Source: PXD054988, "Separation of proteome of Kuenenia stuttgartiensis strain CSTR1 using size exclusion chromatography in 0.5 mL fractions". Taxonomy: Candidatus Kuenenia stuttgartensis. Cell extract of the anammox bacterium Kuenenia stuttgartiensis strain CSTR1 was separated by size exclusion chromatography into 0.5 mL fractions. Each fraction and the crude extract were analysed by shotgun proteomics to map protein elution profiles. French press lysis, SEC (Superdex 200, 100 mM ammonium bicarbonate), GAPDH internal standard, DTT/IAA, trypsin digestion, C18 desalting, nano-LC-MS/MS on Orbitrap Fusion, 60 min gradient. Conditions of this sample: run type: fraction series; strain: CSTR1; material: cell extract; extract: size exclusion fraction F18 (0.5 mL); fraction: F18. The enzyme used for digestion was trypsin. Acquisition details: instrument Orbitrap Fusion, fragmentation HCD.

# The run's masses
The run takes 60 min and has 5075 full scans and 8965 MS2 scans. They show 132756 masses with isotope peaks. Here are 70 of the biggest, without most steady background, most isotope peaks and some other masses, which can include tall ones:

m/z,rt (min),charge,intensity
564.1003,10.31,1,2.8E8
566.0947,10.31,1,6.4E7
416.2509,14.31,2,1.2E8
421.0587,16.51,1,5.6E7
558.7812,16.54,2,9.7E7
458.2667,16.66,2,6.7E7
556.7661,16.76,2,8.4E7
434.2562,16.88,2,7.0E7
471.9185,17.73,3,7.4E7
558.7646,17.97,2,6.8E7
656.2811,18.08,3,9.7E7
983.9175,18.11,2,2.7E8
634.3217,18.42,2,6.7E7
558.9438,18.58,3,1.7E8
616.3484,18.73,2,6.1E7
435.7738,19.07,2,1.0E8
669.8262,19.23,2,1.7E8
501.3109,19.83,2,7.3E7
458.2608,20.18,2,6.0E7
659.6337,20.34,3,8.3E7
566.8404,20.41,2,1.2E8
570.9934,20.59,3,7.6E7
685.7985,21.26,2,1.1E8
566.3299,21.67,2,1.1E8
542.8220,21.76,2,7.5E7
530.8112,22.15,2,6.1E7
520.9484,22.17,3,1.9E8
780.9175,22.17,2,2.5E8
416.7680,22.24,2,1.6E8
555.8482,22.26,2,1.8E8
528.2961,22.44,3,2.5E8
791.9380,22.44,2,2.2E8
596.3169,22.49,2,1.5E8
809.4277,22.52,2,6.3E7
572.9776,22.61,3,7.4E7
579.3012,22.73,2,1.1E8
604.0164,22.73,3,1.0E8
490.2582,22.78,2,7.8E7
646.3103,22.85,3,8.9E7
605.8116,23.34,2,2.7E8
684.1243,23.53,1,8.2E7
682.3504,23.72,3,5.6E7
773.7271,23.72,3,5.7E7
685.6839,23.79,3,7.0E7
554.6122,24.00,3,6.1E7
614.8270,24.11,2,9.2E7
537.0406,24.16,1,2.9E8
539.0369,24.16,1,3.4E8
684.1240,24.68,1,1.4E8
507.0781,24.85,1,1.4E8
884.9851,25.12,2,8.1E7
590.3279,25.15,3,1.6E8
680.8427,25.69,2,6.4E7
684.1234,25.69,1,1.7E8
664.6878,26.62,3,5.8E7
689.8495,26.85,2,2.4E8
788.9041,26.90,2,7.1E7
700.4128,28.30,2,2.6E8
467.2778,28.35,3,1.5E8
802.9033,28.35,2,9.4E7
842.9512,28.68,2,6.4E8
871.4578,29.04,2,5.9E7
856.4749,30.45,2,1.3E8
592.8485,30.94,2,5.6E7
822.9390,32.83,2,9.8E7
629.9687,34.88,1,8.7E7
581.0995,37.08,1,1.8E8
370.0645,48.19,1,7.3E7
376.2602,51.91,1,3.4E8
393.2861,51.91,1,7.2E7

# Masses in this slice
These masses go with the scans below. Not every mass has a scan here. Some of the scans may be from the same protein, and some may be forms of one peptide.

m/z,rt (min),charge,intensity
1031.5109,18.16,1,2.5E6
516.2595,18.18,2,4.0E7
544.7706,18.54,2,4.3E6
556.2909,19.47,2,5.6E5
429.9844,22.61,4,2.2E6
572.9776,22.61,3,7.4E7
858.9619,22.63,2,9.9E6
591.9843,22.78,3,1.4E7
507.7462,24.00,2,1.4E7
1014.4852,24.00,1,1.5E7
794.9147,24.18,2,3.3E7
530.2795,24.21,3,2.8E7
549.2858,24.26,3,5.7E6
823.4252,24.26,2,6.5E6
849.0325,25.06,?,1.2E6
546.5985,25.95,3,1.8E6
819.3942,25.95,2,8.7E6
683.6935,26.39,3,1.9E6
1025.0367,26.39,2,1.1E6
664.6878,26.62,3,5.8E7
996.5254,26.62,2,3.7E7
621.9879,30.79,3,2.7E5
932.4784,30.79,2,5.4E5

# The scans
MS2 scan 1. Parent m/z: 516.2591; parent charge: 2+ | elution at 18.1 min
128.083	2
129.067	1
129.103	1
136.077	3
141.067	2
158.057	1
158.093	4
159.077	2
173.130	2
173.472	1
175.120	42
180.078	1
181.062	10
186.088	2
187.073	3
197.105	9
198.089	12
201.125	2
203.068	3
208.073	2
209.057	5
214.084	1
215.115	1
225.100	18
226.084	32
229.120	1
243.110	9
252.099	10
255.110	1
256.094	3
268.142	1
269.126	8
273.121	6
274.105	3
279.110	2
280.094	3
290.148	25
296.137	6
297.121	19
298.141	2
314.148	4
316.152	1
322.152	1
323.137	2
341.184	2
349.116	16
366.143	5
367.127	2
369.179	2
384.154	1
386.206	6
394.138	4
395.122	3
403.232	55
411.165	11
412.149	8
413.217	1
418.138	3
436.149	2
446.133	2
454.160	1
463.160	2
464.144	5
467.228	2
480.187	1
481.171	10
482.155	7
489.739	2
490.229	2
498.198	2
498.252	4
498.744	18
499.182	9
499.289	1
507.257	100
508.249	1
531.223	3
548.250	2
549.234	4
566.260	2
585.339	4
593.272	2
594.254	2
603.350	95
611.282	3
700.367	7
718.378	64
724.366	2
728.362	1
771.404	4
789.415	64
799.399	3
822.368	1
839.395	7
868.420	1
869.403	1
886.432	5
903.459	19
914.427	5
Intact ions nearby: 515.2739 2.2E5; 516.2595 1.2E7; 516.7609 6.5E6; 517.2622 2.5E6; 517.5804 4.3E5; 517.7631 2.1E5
Peak assignments:
175.120 → y1
290.148 → y2
403.232 → y3
603.350 → y5
718.378 → y6
789.415 → y7
903.459 → y8
243.110 → b2
314.148 → b3
158.093 → y1-NH3
273.121 → y2-NH3
386.206 → y3-NH3
499.289 → y4-NH3
585.339 → y5-H2O
700.367 → y6-H2O
771.404 → y7-H2O
886.432 → y8-NH3
225.100 → b2-H2O
226.084 → b2-NH3
296.137 → b3-H2O
297.121 → b3-NH3
411.165 → b4-H2O
412.149 → b4-NH3
498.198 → b5-H2O
499.182 → b5-NH3
611.282 → b6-H2O
724.366 → b7-H2O
839.395 → b8-H2O
215.115 → a2
507.257 → p-H2O(2+)
159.077 → internal AD-CO
173.130 → internal SL-CO
186.088 → internal NA
187.073 → internal AD
201.125 → internal SL
203.068 → internal DS
229.120 → internal LD
256.094 → internal ADS-H2O
274.105 → internal ADS
298.141 → internal DSL-H2O
316.152 → internal DSL
Best match: QNADSLLDR
ID confidence: 99%
Source protein: peptidylprolyl isomerase (surA, Q1PW67, Kuenenia stuttgartiensis)

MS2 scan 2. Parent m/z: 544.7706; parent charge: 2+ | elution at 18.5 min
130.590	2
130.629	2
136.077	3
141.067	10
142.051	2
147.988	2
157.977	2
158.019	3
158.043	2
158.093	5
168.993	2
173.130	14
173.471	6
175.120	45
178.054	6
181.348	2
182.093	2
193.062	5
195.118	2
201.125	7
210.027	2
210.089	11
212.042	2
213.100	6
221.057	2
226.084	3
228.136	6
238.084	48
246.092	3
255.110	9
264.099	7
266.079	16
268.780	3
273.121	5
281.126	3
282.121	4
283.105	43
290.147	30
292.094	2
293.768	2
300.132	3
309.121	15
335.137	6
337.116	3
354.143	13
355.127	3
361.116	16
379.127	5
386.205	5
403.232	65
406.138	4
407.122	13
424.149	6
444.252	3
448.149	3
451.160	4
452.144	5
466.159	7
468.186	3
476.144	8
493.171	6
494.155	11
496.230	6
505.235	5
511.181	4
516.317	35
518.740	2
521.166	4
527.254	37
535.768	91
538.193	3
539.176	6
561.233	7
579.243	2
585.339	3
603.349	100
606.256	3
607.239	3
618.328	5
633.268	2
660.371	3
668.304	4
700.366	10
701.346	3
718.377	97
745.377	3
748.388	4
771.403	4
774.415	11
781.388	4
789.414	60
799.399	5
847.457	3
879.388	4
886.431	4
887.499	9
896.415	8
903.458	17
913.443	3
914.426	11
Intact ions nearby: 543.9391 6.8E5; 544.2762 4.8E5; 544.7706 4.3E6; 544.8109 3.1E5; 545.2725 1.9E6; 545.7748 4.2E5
Relative to scan 1, this peptide measures about 57.02 Da heavier. Shared peaks include that scan's y1, y2, y3, y5, y6, y7 and y8. Shifted by that mass: that scan's b2 to 300.132.
Peak assignments:
175.120 → y1
290.147 → y2
403.232 → y3
516.317 → y4
603.349 → y5
718.377 → y6
789.414 → y7
903.458 → y8
300.132 → b2
799.399 → b7
914.426 → b8
273.121 → y2-NH3
386.205 → y3-NH3
585.339 → y5-H2O
700.366 → y6-H2O
701.346 → y6-NH3
771.403 → y7-H2O
886.431 → y8-NH3
282.121 → b2-H2O
283.105 → b2-NH3
354.143 → b3-NH3
468.186 → b4-H2O
668.304 → b6-H2O
781.388 → b7-H2O
896.415 → b8-H2O
158.093 → a1
535.768 → p-H2O(2+)
173.130 → internal SL-CO
201.125 → internal SL
Best match: (cam)-QNADSLLDR
ID confidence: 85%
Source protein: peptidylprolyl isomerase (surA, Q1PW67, Kuenenia stuttgartiensis)

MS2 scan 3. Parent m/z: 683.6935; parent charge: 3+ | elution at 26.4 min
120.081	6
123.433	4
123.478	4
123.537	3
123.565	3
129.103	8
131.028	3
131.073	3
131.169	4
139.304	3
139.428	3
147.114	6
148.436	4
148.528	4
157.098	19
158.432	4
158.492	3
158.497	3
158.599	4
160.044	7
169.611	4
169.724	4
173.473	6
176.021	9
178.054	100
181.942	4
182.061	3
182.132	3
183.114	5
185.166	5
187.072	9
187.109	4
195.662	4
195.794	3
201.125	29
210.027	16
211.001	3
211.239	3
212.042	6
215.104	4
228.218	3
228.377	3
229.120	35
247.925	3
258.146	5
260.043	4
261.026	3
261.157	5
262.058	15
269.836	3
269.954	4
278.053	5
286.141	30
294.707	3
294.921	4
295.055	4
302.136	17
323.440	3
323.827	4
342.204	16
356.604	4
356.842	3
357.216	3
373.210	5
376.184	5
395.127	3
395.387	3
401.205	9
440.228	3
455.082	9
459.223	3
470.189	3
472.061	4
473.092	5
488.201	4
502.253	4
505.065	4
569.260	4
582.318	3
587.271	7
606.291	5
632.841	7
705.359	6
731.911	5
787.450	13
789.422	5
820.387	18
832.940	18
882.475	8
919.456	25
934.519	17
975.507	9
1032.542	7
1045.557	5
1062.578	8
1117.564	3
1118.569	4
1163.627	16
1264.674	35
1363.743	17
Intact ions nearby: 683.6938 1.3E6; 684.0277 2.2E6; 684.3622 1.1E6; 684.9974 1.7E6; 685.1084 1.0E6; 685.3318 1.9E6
Peak assignments:
147.114 → y1
787.450 → y6
934.519 → y7
1062.578 → y8
1163.627 → y9
582.318 → y9(2+)
1264.674 → y10
632.841 → y10(2+)
1363.743 → y11
731.911 → y12(2+)
789.422 → y13(2+)
832.940 → y14(2+)
882.475 → y15(2+)
975.507 → y17(2+)
157.098 → b2
286.141 → b3
587.271 → b6
1045.557 → y8-NH3
569.260 → b6-H2O
129.103 → a2
258.146 → a3
302.136 → internal VSD
401.205 → internal VSDV
120.081 → F immonium
Best match: VGEVSDVVTTQFGYH(cam)IIK
ID confidence: 70%
Source protein: peptidylprolyl isomerase (surA, Q1PW67, Kuenenia stuttgartiensis), if the peptide is right

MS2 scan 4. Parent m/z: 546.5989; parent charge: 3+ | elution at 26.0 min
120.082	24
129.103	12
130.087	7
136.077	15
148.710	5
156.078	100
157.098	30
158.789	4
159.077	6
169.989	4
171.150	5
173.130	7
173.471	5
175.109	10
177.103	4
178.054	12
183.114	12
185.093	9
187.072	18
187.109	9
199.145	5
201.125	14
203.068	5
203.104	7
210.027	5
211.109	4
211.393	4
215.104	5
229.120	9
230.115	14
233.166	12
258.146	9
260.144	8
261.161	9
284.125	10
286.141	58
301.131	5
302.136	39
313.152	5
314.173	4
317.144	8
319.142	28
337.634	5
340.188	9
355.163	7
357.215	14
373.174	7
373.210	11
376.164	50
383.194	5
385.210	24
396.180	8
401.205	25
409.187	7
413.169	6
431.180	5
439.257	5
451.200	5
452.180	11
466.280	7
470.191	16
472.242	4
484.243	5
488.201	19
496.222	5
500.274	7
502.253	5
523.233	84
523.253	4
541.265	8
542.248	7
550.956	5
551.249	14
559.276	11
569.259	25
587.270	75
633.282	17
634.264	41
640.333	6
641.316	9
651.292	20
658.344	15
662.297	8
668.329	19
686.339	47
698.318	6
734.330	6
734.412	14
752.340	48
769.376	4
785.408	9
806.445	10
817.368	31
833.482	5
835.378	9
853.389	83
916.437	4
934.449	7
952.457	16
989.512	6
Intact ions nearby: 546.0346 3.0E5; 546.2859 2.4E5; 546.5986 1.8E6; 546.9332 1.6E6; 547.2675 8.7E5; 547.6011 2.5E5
Peak assignments:
156.078 → y1
319.142 → y2
376.164 → y3
523.233 → y4
651.292 → y5
752.340 → y6
853.389 → y7
952.457 → y8
157.098 → b2
286.141 → b3
385.210 → b4
472.242 → b5
587.270 → b6
686.339 → b7
785.408 → b8
301.131 → y2-H2O
634.264 → y5-NH3
734.330 → y6-H2O
835.378 → y7-H2O
934.449 → y8-H2O
569.259 → b6-H2O
668.329 → b7-H2O
129.103 → a2
258.146 → a3
357.215 → a4
559.276 → a6
658.344 → a7
159.077 → internal GE-CO
171.150 → internal VV-CO
173.130 → internal VT-CO
175.109 → internal TT-CO
183.114 → internal VT-H2O
185.093 → internal TT-H2O
187.072 → internal GE
187.109 → internal VS
199.145 → internal VV
201.125 → internal VT
203.068 → internal SD
203.104 → internal TT
211.109 → internal EV-H2O
215.104 → internal DV
229.120 → internal EV
230.115 → internal TQ
284.125 → internal VSD-H2O
302.136 → internal VSD
314.173 → internal DVV
373.174 → internal GEVS
401.205 → internal VSDV
431.180 → internal EVSD
496.222 → internal QFGY
120.082 → F immonium
136.077 → Y immonium
Best match: VGEVSDVVTTQFGYH
ID confidence: 99%
Source protein: peptidylprolyl isomerase (surA, Q1PW67, Kuenenia stuttgartiensis)

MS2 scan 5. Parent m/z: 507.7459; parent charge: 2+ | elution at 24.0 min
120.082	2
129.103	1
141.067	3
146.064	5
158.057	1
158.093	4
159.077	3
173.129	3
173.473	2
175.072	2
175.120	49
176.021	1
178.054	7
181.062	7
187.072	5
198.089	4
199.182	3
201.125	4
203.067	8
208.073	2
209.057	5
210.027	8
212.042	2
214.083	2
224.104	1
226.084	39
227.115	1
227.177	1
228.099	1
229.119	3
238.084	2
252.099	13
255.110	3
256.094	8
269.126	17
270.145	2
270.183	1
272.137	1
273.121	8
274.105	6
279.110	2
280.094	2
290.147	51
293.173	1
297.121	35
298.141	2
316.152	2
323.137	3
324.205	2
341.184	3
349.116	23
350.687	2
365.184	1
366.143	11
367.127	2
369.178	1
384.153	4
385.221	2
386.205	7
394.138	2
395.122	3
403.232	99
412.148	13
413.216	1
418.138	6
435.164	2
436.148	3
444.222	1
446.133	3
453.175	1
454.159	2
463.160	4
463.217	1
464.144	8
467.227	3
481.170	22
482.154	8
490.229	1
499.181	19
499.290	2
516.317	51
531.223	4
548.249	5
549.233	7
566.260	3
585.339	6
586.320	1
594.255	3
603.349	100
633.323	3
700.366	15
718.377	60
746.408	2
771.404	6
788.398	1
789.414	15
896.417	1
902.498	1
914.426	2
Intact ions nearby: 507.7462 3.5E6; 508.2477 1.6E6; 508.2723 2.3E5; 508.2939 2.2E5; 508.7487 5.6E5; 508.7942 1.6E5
Compared with scan 1, the neutral mass is about 17.03 Da lighter. The peaks in common include that scan's y1, y2, y3, y5, y6 and y7. Shifted by that mass: scan 1's b2 to 226.084, b3 to 297.121.
Peak assignments:
175.120 → y1
290.147 → y2
403.232 → y3
516.317 → y4
603.349 → y5
718.377 → y6
789.414 → y7
226.084 → b2
297.121 → b3
412.148 → b4
499.181 → b5
158.093 → y1-NH3
272.137 → y2-H2O
273.121 → y2-NH3
385.221 → y3-H2O
386.205 → y3-NH3
499.290 → y4-NH3
585.339 → y5-H2O
586.320 → y5-NH3
293.173 → y5-H2O(2+)
700.366 → y6-H2O
350.687 → y6-H2O(2+)
771.404 → y7-H2O
208.073 → b2-H2O
209.057 → b2-NH3
279.110 → b3-H2O
280.094 → b3-NH3
394.138 → b4-H2O
395.122 → b4-NH3
481.170 → b5-H2O
482.154 → b5-NH3
594.255 → b6-H2O
198.089 → a2
269.126 → a3
384.153 → a4
159.077 → internal AD-CO
173.129 → internal SL-CO
175.072 → internal DS-CO
187.072 → internal AD
199.182 → internal LL-CO
201.125 → internal SL
203.067 → internal DS
227.177 → internal LL
229.119 → internal LD
256.094 → internal ADS-H2O
274.105 → internal ADS
298.141 → internal DSL-H2O
316.152 → internal DSL
Best match: (pyro)-QNADSLLDR
ID confidence: 99%
Source protein: peptidylprolyl isomerase (surA, Q1PW67, Kuenenia stuttgartiensis)

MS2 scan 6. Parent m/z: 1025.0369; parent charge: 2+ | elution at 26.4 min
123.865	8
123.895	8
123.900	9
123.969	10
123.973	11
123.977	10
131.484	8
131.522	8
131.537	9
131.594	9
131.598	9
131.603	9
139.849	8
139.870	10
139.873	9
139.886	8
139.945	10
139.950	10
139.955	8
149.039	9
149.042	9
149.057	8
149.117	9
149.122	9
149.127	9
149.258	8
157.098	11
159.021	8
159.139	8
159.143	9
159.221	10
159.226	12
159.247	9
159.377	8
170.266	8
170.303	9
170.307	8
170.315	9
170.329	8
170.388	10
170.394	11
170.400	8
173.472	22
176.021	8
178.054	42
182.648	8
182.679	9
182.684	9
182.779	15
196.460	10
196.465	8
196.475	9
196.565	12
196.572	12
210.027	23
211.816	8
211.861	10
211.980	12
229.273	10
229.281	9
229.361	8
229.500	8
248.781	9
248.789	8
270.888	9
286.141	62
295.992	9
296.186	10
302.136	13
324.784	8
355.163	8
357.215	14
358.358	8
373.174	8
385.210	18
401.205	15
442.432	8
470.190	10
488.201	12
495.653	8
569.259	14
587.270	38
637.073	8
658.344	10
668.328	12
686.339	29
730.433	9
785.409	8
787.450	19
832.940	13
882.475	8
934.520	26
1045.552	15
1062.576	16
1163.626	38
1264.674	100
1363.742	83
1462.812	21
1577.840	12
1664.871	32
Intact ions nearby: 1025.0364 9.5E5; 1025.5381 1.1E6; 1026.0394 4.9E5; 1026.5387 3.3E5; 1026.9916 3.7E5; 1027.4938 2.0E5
Compared with scan 4, this peptide measures about 411.28 Da heavier. The peaks in common include that scan's b2, b3, b4, b6, b7 and b8. Shifted by that mass: that scan's y2 to 730.433 (y5 here), y3 to 787.450 (y6 here), y4 to 934.520 (y7 here), y5 to 1062.576 (y8 here), y6 to 1163.626 (y9 here).
Peak assignments:
730.433 → y5
787.450 → y6
934.520 → y7
1062.576 → y8
1163.626 → y9
1264.674 → y10
1363.742 → y11
1462.812 → y12
1577.840 → y13
1664.871 → y14
832.940 → y14(2+)
882.475 → y15(2+)
157.098 → b2
286.141 → b3
385.210 → b4
587.270 → b6
686.339 → b7
785.409 → b8
1045.552 → y8-NH3
569.259 → b6-H2O
668.328 → b7-H2O
357.215 → a4
658.344 → a7
302.136 → internal VSD
373.174 → internal GEVS
401.205 → internal VSDV
Best match: VGEVSDVVTTQFGYH(cam)IIK
ID confidence: 70%
Source protein: peptidylprolyl isomerase (surA, Q1PW67, Kuenenia stuttgartiensis), if the peptide is right

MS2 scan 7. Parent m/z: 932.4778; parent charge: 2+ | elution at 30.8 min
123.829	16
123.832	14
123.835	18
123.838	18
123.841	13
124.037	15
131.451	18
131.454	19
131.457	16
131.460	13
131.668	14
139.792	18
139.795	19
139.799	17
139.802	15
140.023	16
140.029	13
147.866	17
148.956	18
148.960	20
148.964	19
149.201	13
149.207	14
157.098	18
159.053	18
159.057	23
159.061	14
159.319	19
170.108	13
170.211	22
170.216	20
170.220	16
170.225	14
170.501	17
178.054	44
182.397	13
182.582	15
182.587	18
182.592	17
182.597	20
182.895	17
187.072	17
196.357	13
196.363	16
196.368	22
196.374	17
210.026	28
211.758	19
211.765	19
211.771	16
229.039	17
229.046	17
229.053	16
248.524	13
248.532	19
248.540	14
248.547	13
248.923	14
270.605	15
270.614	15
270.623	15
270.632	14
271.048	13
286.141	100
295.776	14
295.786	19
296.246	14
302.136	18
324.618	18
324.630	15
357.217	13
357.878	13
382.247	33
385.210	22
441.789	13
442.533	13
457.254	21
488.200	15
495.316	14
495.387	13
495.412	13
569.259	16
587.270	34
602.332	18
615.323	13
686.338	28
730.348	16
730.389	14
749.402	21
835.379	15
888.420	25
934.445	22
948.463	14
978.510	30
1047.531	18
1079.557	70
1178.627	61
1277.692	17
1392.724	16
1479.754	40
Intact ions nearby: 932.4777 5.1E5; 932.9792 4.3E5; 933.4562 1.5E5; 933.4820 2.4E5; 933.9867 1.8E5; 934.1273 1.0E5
Relative to scan 4, this peptide measures about 226.17 Da heavier. The peaks in common include that scan's b2, b3, b4, b6 and b7. Shifted by that mass: scan 4's y1 to 382.247 (y3 here), y3 to 602.332 (y5 here), y4 to 749.402 (y6 here), y6 to 978.510 (y8 here), y7 to 1079.557 (y9 here).
Peak assignments:
382.247 → y3
602.332 → y5
749.402 → y6
978.510 → y8
1079.557 → y9
1178.627 → y10
1277.692 → y11
1392.724 → y12
1479.754 → y13
157.098 → b2
286.141 → b3
385.210 → b4
587.270 → b6
686.338 → b7
569.259 → b6-H2O
357.217 → a4
302.136 → internal VSD
Best match: VGEVSDVVTTQFGYHII
ID confidence: 99%
Source protein: peptidylprolyl isomerase (surA, Q1PW67, Kuenenia stuttgartiensis)

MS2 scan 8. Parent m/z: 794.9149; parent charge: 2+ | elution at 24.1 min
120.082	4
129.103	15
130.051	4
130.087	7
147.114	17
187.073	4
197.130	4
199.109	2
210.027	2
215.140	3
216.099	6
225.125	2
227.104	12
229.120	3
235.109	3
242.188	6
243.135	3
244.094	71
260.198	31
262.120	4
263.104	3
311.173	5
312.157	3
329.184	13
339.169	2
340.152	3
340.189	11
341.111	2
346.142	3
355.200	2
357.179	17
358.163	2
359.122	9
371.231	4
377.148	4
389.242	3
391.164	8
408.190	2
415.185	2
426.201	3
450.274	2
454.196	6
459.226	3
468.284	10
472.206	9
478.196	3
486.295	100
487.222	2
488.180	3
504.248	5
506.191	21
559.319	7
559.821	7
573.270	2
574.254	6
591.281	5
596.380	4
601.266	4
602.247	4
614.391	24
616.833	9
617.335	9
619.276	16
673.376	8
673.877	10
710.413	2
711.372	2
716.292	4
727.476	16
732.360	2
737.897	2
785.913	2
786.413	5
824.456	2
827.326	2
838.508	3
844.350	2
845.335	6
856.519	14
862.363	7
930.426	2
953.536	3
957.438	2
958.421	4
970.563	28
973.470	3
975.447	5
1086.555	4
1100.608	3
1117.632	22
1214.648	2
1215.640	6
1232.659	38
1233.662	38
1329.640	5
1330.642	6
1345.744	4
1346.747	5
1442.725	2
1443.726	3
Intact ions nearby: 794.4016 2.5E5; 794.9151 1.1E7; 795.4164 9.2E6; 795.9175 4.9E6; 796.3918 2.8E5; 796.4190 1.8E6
Peak assignments:
147.114 → y1
260.198 → y2
389.242 → y3
486.295 → y4
614.391 → y5
727.476 → y6
856.519 → y7
970.563 → y8
1117.632 → y9
559.319 → y9(2+)
1232.659 → y10
616.833 → y10(2+)
1345.744 → y11
673.376 → y11(2+)
737.897 → y12(2+)
244.094 → b3
357.179 → b4
472.206 → b5
619.276 → b6
862.363 → b8
975.447 → b9
1329.640 → b12
1442.725 → b13
129.103 → y1-H2O
130.087 → y1-NH3
242.188 → y2-H2O
371.231 → y3-H2O
468.284 → y4-H2O
596.380 → y5-H2O
838.508 → y7-H2O
953.536 → y8-NH3
1100.608 → y9-NH3
1214.648 → y10-H2O
1215.640 → y10-NH3
339.169 → b4-H2O
454.196 → b5-H2O
601.266 → b6-H2O
716.292 → b7-NH3
844.350 → b8-H2O
845.335 → b8-NH3
957.438 → b9-H2O
958.421 → b9-NH3
216.099 → a3
329.184 → a4
591.281 → a6
785.913 → p-H2O(2+)
786.413 → p-NH3(2+)
187.073 → internal GE
199.109 → internal PE-CO
215.140 → internal EI-CO
225.125 → internal EI-H2O
227.104 → internal PE
229.120 → internal ID
235.109 → internal DF-CO
243.135 → internal EI
262.120 → internal FN
263.104 → internal DF
340.152 → internal EID-H2O
340.189 → internal PEI
355.200 → internal KPE
358.163 → internal EID
377.148 → internal DFN
391.164 → internal FNE
415.185 → internal GEID
504.248 → internal FNEL
506.191 → internal DFNE
120.082 → F immonium
559.821 → y9(2+)+i
617.335 → y10(2+)+i
673.877 → y11(2+)+i
1233.662 → y10+i
1330.642 → b12+i
1346.747 → y11+i
1443.726 → b13+i
Best match: GGEIDFNELKPEIK
ID confidence: 99%
Source protein: peptidylprolyl isomerase (surA, Q1PW67, Kuenenia stuttgartiensis)

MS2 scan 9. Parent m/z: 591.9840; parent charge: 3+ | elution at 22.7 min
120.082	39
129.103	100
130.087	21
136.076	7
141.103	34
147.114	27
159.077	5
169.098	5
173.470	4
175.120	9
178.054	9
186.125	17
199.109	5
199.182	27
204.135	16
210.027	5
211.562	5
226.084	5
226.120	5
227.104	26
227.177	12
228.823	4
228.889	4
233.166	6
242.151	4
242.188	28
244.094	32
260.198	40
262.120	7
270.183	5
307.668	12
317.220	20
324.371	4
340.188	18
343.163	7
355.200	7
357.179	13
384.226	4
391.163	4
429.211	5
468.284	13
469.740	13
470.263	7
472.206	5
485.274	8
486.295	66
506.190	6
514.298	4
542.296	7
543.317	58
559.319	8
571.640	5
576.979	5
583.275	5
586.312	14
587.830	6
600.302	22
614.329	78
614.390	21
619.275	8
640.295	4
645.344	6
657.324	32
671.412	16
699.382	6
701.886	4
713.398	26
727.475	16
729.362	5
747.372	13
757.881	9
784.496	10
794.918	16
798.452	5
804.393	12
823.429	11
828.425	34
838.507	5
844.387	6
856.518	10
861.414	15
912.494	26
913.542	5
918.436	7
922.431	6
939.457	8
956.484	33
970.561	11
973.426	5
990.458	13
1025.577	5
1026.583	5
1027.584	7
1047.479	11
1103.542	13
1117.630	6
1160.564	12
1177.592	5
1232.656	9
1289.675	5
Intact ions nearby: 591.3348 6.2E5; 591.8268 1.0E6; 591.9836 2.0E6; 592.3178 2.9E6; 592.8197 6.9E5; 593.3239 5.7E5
Compared with scan 8, this peptide measures about 185.11 Da heavier. Recurring here: scan 8's y1, y2 and y4.
Peak assignments:
147.114 → y1
260.198 → y2
486.295 → y4
671.412 → y5
784.496 → y6
913.542 → y7
1027.584 → y8
514.298 → y8(2+)
587.830 → y9(2+)
1289.675 → y10
645.344 → y10(2+)
701.886 → y11(2+)
794.918 → y13(2+)
823.429 → y14(2+)
186.125 → b2
485.274 → b5
600.302 → b6
747.372 → b7
861.414 → b8
990.458 → b9
1103.542 → b10
757.881 → b13(2+)
129.103 → y1-H2O
130.087 → y1-NH3
242.188 → y2-H2O
468.284 → y4-H2O
169.098 → b2-NH3
226.120 → b3-NH3
583.275 → b6-NH3
729.362 → b7-H2O
844.387 → b8-NH3
973.426 → b9-NH3
586.312 → p-NH3(3+)
226.084 → internal GGE-H2O
244.094 → internal GGE
340.188 → internal PEI
357.179 → internal NEL
391.163 → internal FNE
506.190 → internal DFNE
542.296 → internal NELK(cam)
120.082 → F immonium
Best match: KGGEIDFNELK(cam)PEIK
ID confidence: 50%
Competing matches: KGGEIDFNE(cam)LKPEIK, 10%
Source protein: peptidylprolyl isomerase (surA, Q1PW67, Kuenenia stuttgartiensis), if the peptide is right

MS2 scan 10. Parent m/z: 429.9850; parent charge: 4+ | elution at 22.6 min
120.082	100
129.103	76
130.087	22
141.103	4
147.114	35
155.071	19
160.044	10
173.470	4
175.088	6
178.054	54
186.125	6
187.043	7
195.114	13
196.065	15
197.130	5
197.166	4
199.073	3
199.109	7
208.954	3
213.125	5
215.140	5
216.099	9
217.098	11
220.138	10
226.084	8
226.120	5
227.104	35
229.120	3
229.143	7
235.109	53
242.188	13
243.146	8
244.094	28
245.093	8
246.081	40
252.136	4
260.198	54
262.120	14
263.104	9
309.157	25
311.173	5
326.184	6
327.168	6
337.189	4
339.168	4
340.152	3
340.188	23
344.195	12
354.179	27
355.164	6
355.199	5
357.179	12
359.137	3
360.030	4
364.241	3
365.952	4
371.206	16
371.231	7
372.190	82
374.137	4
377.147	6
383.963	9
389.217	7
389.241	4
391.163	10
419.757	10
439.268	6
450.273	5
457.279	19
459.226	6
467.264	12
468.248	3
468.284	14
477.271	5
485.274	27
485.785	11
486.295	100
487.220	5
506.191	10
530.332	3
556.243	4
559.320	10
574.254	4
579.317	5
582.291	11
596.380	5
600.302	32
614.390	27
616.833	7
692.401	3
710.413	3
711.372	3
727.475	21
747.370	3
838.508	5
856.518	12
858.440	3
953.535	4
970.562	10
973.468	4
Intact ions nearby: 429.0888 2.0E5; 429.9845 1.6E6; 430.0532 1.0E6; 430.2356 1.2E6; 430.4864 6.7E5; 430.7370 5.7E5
Against scan 8, this peptide measures about 128.10 Da heavier. Recurring here: scan 8's y3, y4, y5, y6, y7, y8, y9(2+) and y10(2+). Shifted by that mass: that scan's b3 to 372.190 (b4 here), b4 to 485.274 (b5 here), b5 to 600.302 (b6 here), b6 to 747.370 (b7 here).
Peak assignments:
147.114 → y1
260.198 → y2
389.241 → y3
486.295 → y4
614.390 → y5
727.475 → y6
364.241 → y6(2+)
856.518 → y7
970.562 → y8
485.785 → y8(2+)
559.320 → y9(2+)
616.833 → y10(2+)
186.125 → b2
243.146 → b3
372.190 → b4
485.274 → b5
600.302 → b6
747.370 → b7
129.103 → y1-H2O
130.087 → y1-NH3
242.188 → y2-H2O
371.231 → y3-H2O
468.284 → y4-H2O
596.380 → y5-H2O
838.508 → y7-H2O
419.757 → y7-H2O(2+)
953.535 → y8-NH3
477.271 → y8-NH3(2+)
226.120 → b3-NH3
354.179 → b4-H2O
355.164 → b4-NH3
467.264 → b5-H2O
468.248 → b5-NH3
582.291 → b6-H2O
487.220 → b9-NH3(2+)
344.195 → a4
457.279 → a5
199.109 → internal PE-CO
216.099 → internal NE-CO
226.084 → internal NE-H2O
227.104 → internal PE
229.120 → internal ID
235.109 → internal DF-CO
244.094 → internal NE
262.120 → internal FN
263.104 → internal DF
337.189 → internal KPE-H2O
339.168 → internal NEL-H2O
340.188 → internal PEI
355.199 → internal KPE
357.179 → internal NEL
377.147 → internal DFN
391.163 → internal FNE
506.191 → internal DFNE
120.082 → F immonium
Best match: KGGEIDFNELKPEIK
ID confidence: 99%
Source protein: peptidylprolyl isomerase (surA, Q1PW67, Kuenenia stuttgartiensis)

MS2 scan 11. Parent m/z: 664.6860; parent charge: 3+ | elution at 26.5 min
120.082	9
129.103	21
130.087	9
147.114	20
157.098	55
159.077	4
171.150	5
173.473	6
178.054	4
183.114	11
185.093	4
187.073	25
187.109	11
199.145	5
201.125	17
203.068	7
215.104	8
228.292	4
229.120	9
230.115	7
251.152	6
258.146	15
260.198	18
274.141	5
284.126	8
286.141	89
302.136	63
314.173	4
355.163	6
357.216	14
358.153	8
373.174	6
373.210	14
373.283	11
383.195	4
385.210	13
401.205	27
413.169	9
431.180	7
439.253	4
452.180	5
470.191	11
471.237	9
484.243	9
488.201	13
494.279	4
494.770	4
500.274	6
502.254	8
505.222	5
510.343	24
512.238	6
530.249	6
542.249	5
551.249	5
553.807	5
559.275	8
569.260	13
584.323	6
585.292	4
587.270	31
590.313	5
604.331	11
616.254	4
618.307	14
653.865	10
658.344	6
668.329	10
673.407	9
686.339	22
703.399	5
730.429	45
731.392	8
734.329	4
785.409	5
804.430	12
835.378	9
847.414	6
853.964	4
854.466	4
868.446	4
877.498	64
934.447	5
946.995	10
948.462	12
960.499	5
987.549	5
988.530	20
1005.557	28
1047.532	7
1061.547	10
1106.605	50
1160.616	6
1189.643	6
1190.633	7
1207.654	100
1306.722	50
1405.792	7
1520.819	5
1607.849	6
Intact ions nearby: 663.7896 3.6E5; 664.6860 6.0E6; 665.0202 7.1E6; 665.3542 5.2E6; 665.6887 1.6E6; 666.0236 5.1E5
Against scan 7, the neutral mass is about 128.10 Da heavier. The peaks in common include that scan's b2, b3, b4, b6 and b7. Moved by the same mass: that scan's y3 to 510.343 (y4 here), y5 to 730.429 (y6 here), y6 to 877.498 (y7 here), y8 to 1106.605 (y9 here), y9 to 1207.654 (y10 here).
Peak assignments:
147.114 → y1
260.198 → y2
373.283 → y3
510.343 → y4
673.407 → y5
730.429 → y6
877.498 → y7
439.253 → y7(2+)
1005.557 → y8
1106.605 → y9
553.807 → y9(2+)
1207.654 → y10
604.331 → y10(2+)
1306.722 → y11
653.865 → y11(2+)
1405.792 → y12
703.399 → y12(2+)
1520.819 → y13
1607.849 → y14
804.430 → y14(2+)
853.964 → y15(2+)
946.995 → y17(2+)
157.098 → b2
286.141 → b3
385.210 → b4
587.270 → b6
686.339 → b7
785.409 → b8
130.087 → y1-NH3
988.530 → y8-NH3
494.770 → y8-NH3(2+)
1189.643 → y10-H2O
1190.633 → y10-NH3
569.260 → b6-H2O
668.329 → b7-H2O
868.446 → b9-H2O
129.103 → a2
258.146 → a3
357.216 → a4
559.275 → a6
658.344 → a7
159.077 → internal GE-CO
171.150 → internal VV-CO
183.114 → internal VT-H2O
187.073 → internal GE
187.109 → internal VS
199.145 → internal VV
201.125 → internal VT
203.068 → internal SD
215.104 → internal DV
229.120 → internal EV
230.115 → internal TQ
251.152 → internal HI
284.126 → internal VSD-H2O
302.136 → internal VSD
314.173 → internal DVV
358.153 → internal GYH
373.174 → internal GEVS
401.205 → internal VSDV
431.180 → internal EVSD
471.237 → internal GYHI
505.222 → internal FGYH
120.082 → F immonium
854.466 → y15(2+)+i
Best match: VGEVSDVVTTQFGYHIIK
ID confidence: 99%
Source protein: peptidylprolyl isomerase (surA, Q1PW67, Kuenenia stuttgartiensis)

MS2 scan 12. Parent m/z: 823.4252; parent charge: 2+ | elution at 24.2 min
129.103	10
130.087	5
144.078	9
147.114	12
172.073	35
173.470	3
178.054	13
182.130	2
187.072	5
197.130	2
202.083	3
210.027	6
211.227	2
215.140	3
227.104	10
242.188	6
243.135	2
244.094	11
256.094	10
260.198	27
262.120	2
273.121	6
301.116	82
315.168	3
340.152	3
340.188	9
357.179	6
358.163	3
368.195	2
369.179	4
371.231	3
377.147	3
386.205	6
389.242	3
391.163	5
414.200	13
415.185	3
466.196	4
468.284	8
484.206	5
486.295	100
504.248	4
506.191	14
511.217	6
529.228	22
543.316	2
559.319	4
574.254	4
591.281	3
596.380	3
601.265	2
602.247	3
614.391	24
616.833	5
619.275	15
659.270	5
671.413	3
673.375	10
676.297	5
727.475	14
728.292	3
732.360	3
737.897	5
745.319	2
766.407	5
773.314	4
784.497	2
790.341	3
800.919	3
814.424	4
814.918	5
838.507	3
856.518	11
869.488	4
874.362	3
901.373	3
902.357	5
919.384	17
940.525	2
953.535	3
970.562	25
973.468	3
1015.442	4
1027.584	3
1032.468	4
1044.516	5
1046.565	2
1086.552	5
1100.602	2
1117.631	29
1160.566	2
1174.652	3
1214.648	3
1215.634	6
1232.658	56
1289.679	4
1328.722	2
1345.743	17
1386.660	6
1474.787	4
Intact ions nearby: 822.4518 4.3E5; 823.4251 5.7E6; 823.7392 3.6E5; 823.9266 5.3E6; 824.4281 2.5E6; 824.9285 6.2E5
Relative to scan 8, this peptide measures about 57.02 Da heavier. Shared peaks include scan 8's y8, y9, y9(2+), y10, y10(2+), y11, y11(2+) and y12(2+). Moved by the same mass: that scan's b3 to 301.116, b4 to 414.200, b5 to 529.228, b6 to 676.297, b8 to 919.384.
Peak assignments:
147.114 → y1
260.198 → y2
389.242 → y3
486.295 → y4
614.391 → y5
727.475 → y6
856.518 → y7
970.562 → y8
1117.631 → y9
559.319 → y9(2+)
1232.658 → y10
616.833 → y10(2+)
1345.743 → y11
673.375 → y11(2+)
1474.787 → y12
737.897 → y12(2+)
766.407 → y13(2+)
172.073 → b2
301.116 → b3
414.200 → b4
529.228 → b5
676.297 → b6
790.341 → b7
919.384 → b8
1032.468 → b9
1160.566 → b10
1386.660 → b12
129.103 → y1-H2O
130.087 → y1-NH3
242.188 → y2-H2O
371.231 → y3-H2O
468.284 → y4-H2O
596.380 → y5-H2O
838.507 → y7-H2O
953.535 → y8-NH3
1100.602 → y9-NH3
1214.648 → y10-H2O
1215.634 → y10-NH3
1328.722 → y11-NH3
511.217 → b5-H2O
773.314 → b7-NH3
901.373 → b8-H2O
902.357 → b8-NH3
1015.442 → b9-NH3
144.078 → a2
273.121 → a3
386.205 → a4
814.424 → p-H2O(2+)
814.918 → p-NH3(2+)
187.072 → internal GE
215.140 → internal EI-CO
227.104 → internal PE
243.135 → internal EI
244.094 → internal NE
262.120 → internal FN
340.152 → internal EID-H2O
340.188 → internal PEI
357.179 → internal NEL
358.163 → internal EID
377.147 → internal DFN
391.163 → internal FNE
415.185 → internal GEID
504.248 → internal FNEL
506.191 → internal DFNE
Best match: (cam)-GGEIDFNELKPEIK
ID confidence: 80%
Source protein: peptidylprolyl isomerase (surA, Q1PW67, Kuenenia stuttgartiensis), if the peptide is right

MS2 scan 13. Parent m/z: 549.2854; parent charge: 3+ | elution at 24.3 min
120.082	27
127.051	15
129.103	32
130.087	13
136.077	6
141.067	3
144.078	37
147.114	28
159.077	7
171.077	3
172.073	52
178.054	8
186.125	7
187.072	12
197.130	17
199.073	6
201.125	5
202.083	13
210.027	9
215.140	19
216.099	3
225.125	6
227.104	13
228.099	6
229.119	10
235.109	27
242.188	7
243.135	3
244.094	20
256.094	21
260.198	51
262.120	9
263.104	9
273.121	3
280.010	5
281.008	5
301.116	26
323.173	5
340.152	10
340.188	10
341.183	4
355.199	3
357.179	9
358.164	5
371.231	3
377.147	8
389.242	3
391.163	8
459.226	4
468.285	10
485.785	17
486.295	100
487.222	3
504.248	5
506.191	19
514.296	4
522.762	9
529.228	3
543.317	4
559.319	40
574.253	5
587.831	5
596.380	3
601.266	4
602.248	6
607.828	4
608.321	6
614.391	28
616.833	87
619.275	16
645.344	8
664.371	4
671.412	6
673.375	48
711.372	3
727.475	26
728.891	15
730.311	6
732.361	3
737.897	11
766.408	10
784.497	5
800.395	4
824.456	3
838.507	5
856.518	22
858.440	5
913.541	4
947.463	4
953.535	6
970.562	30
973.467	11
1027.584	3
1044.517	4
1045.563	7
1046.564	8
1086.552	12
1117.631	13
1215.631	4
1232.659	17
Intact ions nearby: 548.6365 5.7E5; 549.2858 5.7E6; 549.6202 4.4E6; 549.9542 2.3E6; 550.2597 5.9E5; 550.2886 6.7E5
Against scan 8, the neutral mass is about 57.02 Da heavier. Shared peaks include scan 8's y7, y8, y9, y9(2+), y10, y10(2+), y11(2+) and y12(2+). Shifted by that mass: scan 8's b3 to 301.116, b5 to 529.228.
Peak assignments:
147.114 → y1
260.198 → y2
389.242 → y3
486.295 → y4
614.391 → y5
727.475 → y6
856.518 → y7
970.562 → y8
485.785 → y8(2+)
1117.631 → y9
559.319 → y9(2+)
1232.659 → y10
616.833 → y10(2+)
673.375 → y11(2+)
737.897 → y12(2+)
766.408 → y13(2+)
172.073 → b2
301.116 → b3
529.228 → b5
129.103 → y1-H2O
130.087 → y1-NH3
242.188 → y2-H2O
371.231 → y3-H2O
468.285 → y4-H2O
596.380 → y5-H2O
838.507 → y7-H2O
953.535 → y8-NH3
1215.631 → y10-NH3
607.828 → y10-H2O(2+)
608.321 → y10-NH3(2+)
664.371 → y11-H2O(2+)
728.891 → y12-H2O(2+)
144.078 → a2
273.121 → a3
159.077 → internal GE-CO
187.072 → internal GE
201.125 → internal ID-CO
215.140 → internal EI-CO
216.099 → internal NE-CO
225.125 → internal EI-H2O
227.104 → internal PE
229.119 → internal ID
235.109 → internal DF-CO
243.135 → internal EI
244.094 → internal NE
262.120 → internal FN
263.104 → internal DF
340.152 → internal EID-H2O
340.188 → internal PEI
355.199 → internal KPE
357.179 → internal NEL
358.164 → internal EID
377.147 → internal DFN
391.163 → internal FNE
504.248 → internal FNEL
506.191 → internal DFNE
120.082 → F immonium
Best match: (cam)-GGEIDFNELKPEIK
ID confidence: 85%
Source protein: peptidylprolyl isomerase (surA, Q1PW67, Kuenenia stuttgartiensis)

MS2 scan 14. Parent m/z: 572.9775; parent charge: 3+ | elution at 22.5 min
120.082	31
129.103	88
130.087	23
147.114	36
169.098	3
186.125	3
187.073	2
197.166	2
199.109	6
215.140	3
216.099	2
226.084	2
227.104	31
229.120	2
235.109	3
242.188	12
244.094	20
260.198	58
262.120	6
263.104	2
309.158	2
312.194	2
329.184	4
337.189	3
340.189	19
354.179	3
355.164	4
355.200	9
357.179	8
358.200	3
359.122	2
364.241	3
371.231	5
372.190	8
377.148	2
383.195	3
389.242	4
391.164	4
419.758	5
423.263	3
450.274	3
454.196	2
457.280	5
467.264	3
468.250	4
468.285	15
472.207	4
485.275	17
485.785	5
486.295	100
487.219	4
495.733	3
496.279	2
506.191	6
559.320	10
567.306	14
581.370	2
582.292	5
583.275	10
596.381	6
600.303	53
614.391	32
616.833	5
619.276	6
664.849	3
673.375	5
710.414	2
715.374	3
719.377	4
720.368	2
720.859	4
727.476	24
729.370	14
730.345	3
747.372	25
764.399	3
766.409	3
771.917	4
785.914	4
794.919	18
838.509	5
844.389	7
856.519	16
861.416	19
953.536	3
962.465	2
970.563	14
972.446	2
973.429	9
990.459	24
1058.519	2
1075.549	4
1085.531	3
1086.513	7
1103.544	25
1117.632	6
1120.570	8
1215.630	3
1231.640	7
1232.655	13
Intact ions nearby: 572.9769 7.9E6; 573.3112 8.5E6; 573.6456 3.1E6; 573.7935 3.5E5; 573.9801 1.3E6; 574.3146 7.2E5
Same neutral mass as scan 10, in a different charge state and at about the same time. Shared peaks include that scan's y5, y6, y6(2+), y7, y8, y8(2+), y9(2+) and y10(2+).
Peak assignments:
147.114 → y1
260.198 → y2
389.242 → y3
486.295 → y4
614.391 → y5
727.476 → y6
364.241 → y6(2+)
856.519 → y7
970.563 → y8
485.785 → y8(2+)
1117.632 → y9
559.320 → y9(2+)
1232.655 → y10
616.833 → y10(2+)
673.375 → y11(2+)
766.409 → y13(2+)
794.919 → y14(2+)
186.125 → b2
372.190 → b4
485.275 → b5
600.303 → b6
747.372 → b7
861.416 → b8
990.459 → b9
495.733 → b9(2+)
1103.544 → b10
1231.640 → b11
664.849 → b12(2+)
729.370 → b13(2+)
785.914 → b14(2+)
129.103 → y1-H2O
130.087 → y1-NH3
242.188 → y2-H2O
371.231 → y3-H2O
468.285 → y4-H2O
596.381 → y5-H2O
838.509 → y7-H2O
419.758 → y7-H2O(2+)
953.536 → y8-NH3
1215.630 → y10-NH3
169.098 → b2-NH3
354.179 → b4-H2O
355.164 → b4-NH3
467.264 → b5-H2O
468.250 → b5-NH3
582.292 → b6-H2O
583.275 → b6-NH3
730.345 → b7-NH3
844.389 → b8-NH3
972.446 → b9-H2O
973.429 → b9-NH3
487.219 → b9-NH3(2+)
1085.531 → b10-H2O
1086.513 → b10-NH3
720.368 → b13-H2O(2+)
720.859 → b13-NH3(2+)
457.280 → a5
719.377 → a7
962.465 → a9
1075.549 → a10
567.306 → p-NH3(3+)
187.073 → internal GE
199.109 → internal PE-CO
216.099 → internal NE-CO
226.084 → internal NE-H2O
227.104 → internal PE
229.120 → internal ID
235.109 → internal DF-CO
244.094 → internal NE
262.120 → internal FN
263.104 → internal DF
337.189 → internal KPE-H2O
340.189 → internal PEI
355.200 → internal KPE
357.179 → internal NEL
377.148 → internal DFN
391.164 → internal FNE
506.191 → internal DFNE
120.082 → F immonium
Best match: KGGEIDFNELKPEIK
ID confidence: 99%
Source protein: peptidylprolyl isomerase (surA, Q1PW67, Kuenenia stuttgartiensis)

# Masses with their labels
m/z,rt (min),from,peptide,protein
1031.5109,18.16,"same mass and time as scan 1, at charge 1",QNADSLLDR,surA
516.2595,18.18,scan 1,QNADSLLDR,surA
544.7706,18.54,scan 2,(cam)-QNADSLLDR,surA
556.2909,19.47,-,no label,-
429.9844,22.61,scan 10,KGGEIDFNELKPEIK,surA
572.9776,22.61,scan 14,KGGEIDFNELKPEIK,surA
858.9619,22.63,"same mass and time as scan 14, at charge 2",KGGEIDFNELKPEIK,surA
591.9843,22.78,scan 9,KGGEIDFNELK(cam)PEIK (uncertain),"surA, if the peptide is right"
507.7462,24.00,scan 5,(pyro)-QNADSLLDR,surA
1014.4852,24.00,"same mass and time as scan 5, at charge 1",(pyro)-QNADSLLDR,surA
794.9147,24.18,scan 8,GGEIDFNELKPEIK,surA
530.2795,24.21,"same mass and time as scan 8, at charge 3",GGEIDFNELKPEIK,surA
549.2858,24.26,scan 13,(cam)-GGEIDFNELKPEIK,surA
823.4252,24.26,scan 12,(cam)-GGEIDFNELKPEIK (uncertain),"surA, if the peptide is right"
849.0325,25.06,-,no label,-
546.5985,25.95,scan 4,VGEVSDVVTTQFGYH,surA
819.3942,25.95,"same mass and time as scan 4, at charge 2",VGEVSDVVTTQFGYH,surA
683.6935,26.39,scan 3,VGEVSDVVTTQFGYH(cam)IIK (uncertain),"surA, if the peptide is right"
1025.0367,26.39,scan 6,VGEVSDVVTTQFGYH(cam)IIK (uncertain),"surA, if the peptide is right"
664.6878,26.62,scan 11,VGEVSDVVTTQFGYHIIK,surA
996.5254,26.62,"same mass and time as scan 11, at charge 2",VGEVSDVVTTQFGYHIIK,surA
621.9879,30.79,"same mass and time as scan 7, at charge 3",VGEVSDVVTTQFGYHII,surA
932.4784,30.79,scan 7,VGEVSDVVTTQFGYHII,surA

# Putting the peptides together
- Scans 1, 2, 4, 5, 7, 8, 10, 11, 13 and 14: 6 peptides of peptidylprolyl isomerase (surA, Q1PW67, Kuenenia stuttgartiensis). These scans cover residues 272-289, 295-309 and 315-323 of its 333 residues. Scans 3, 6, 9 and 12 may belong here too.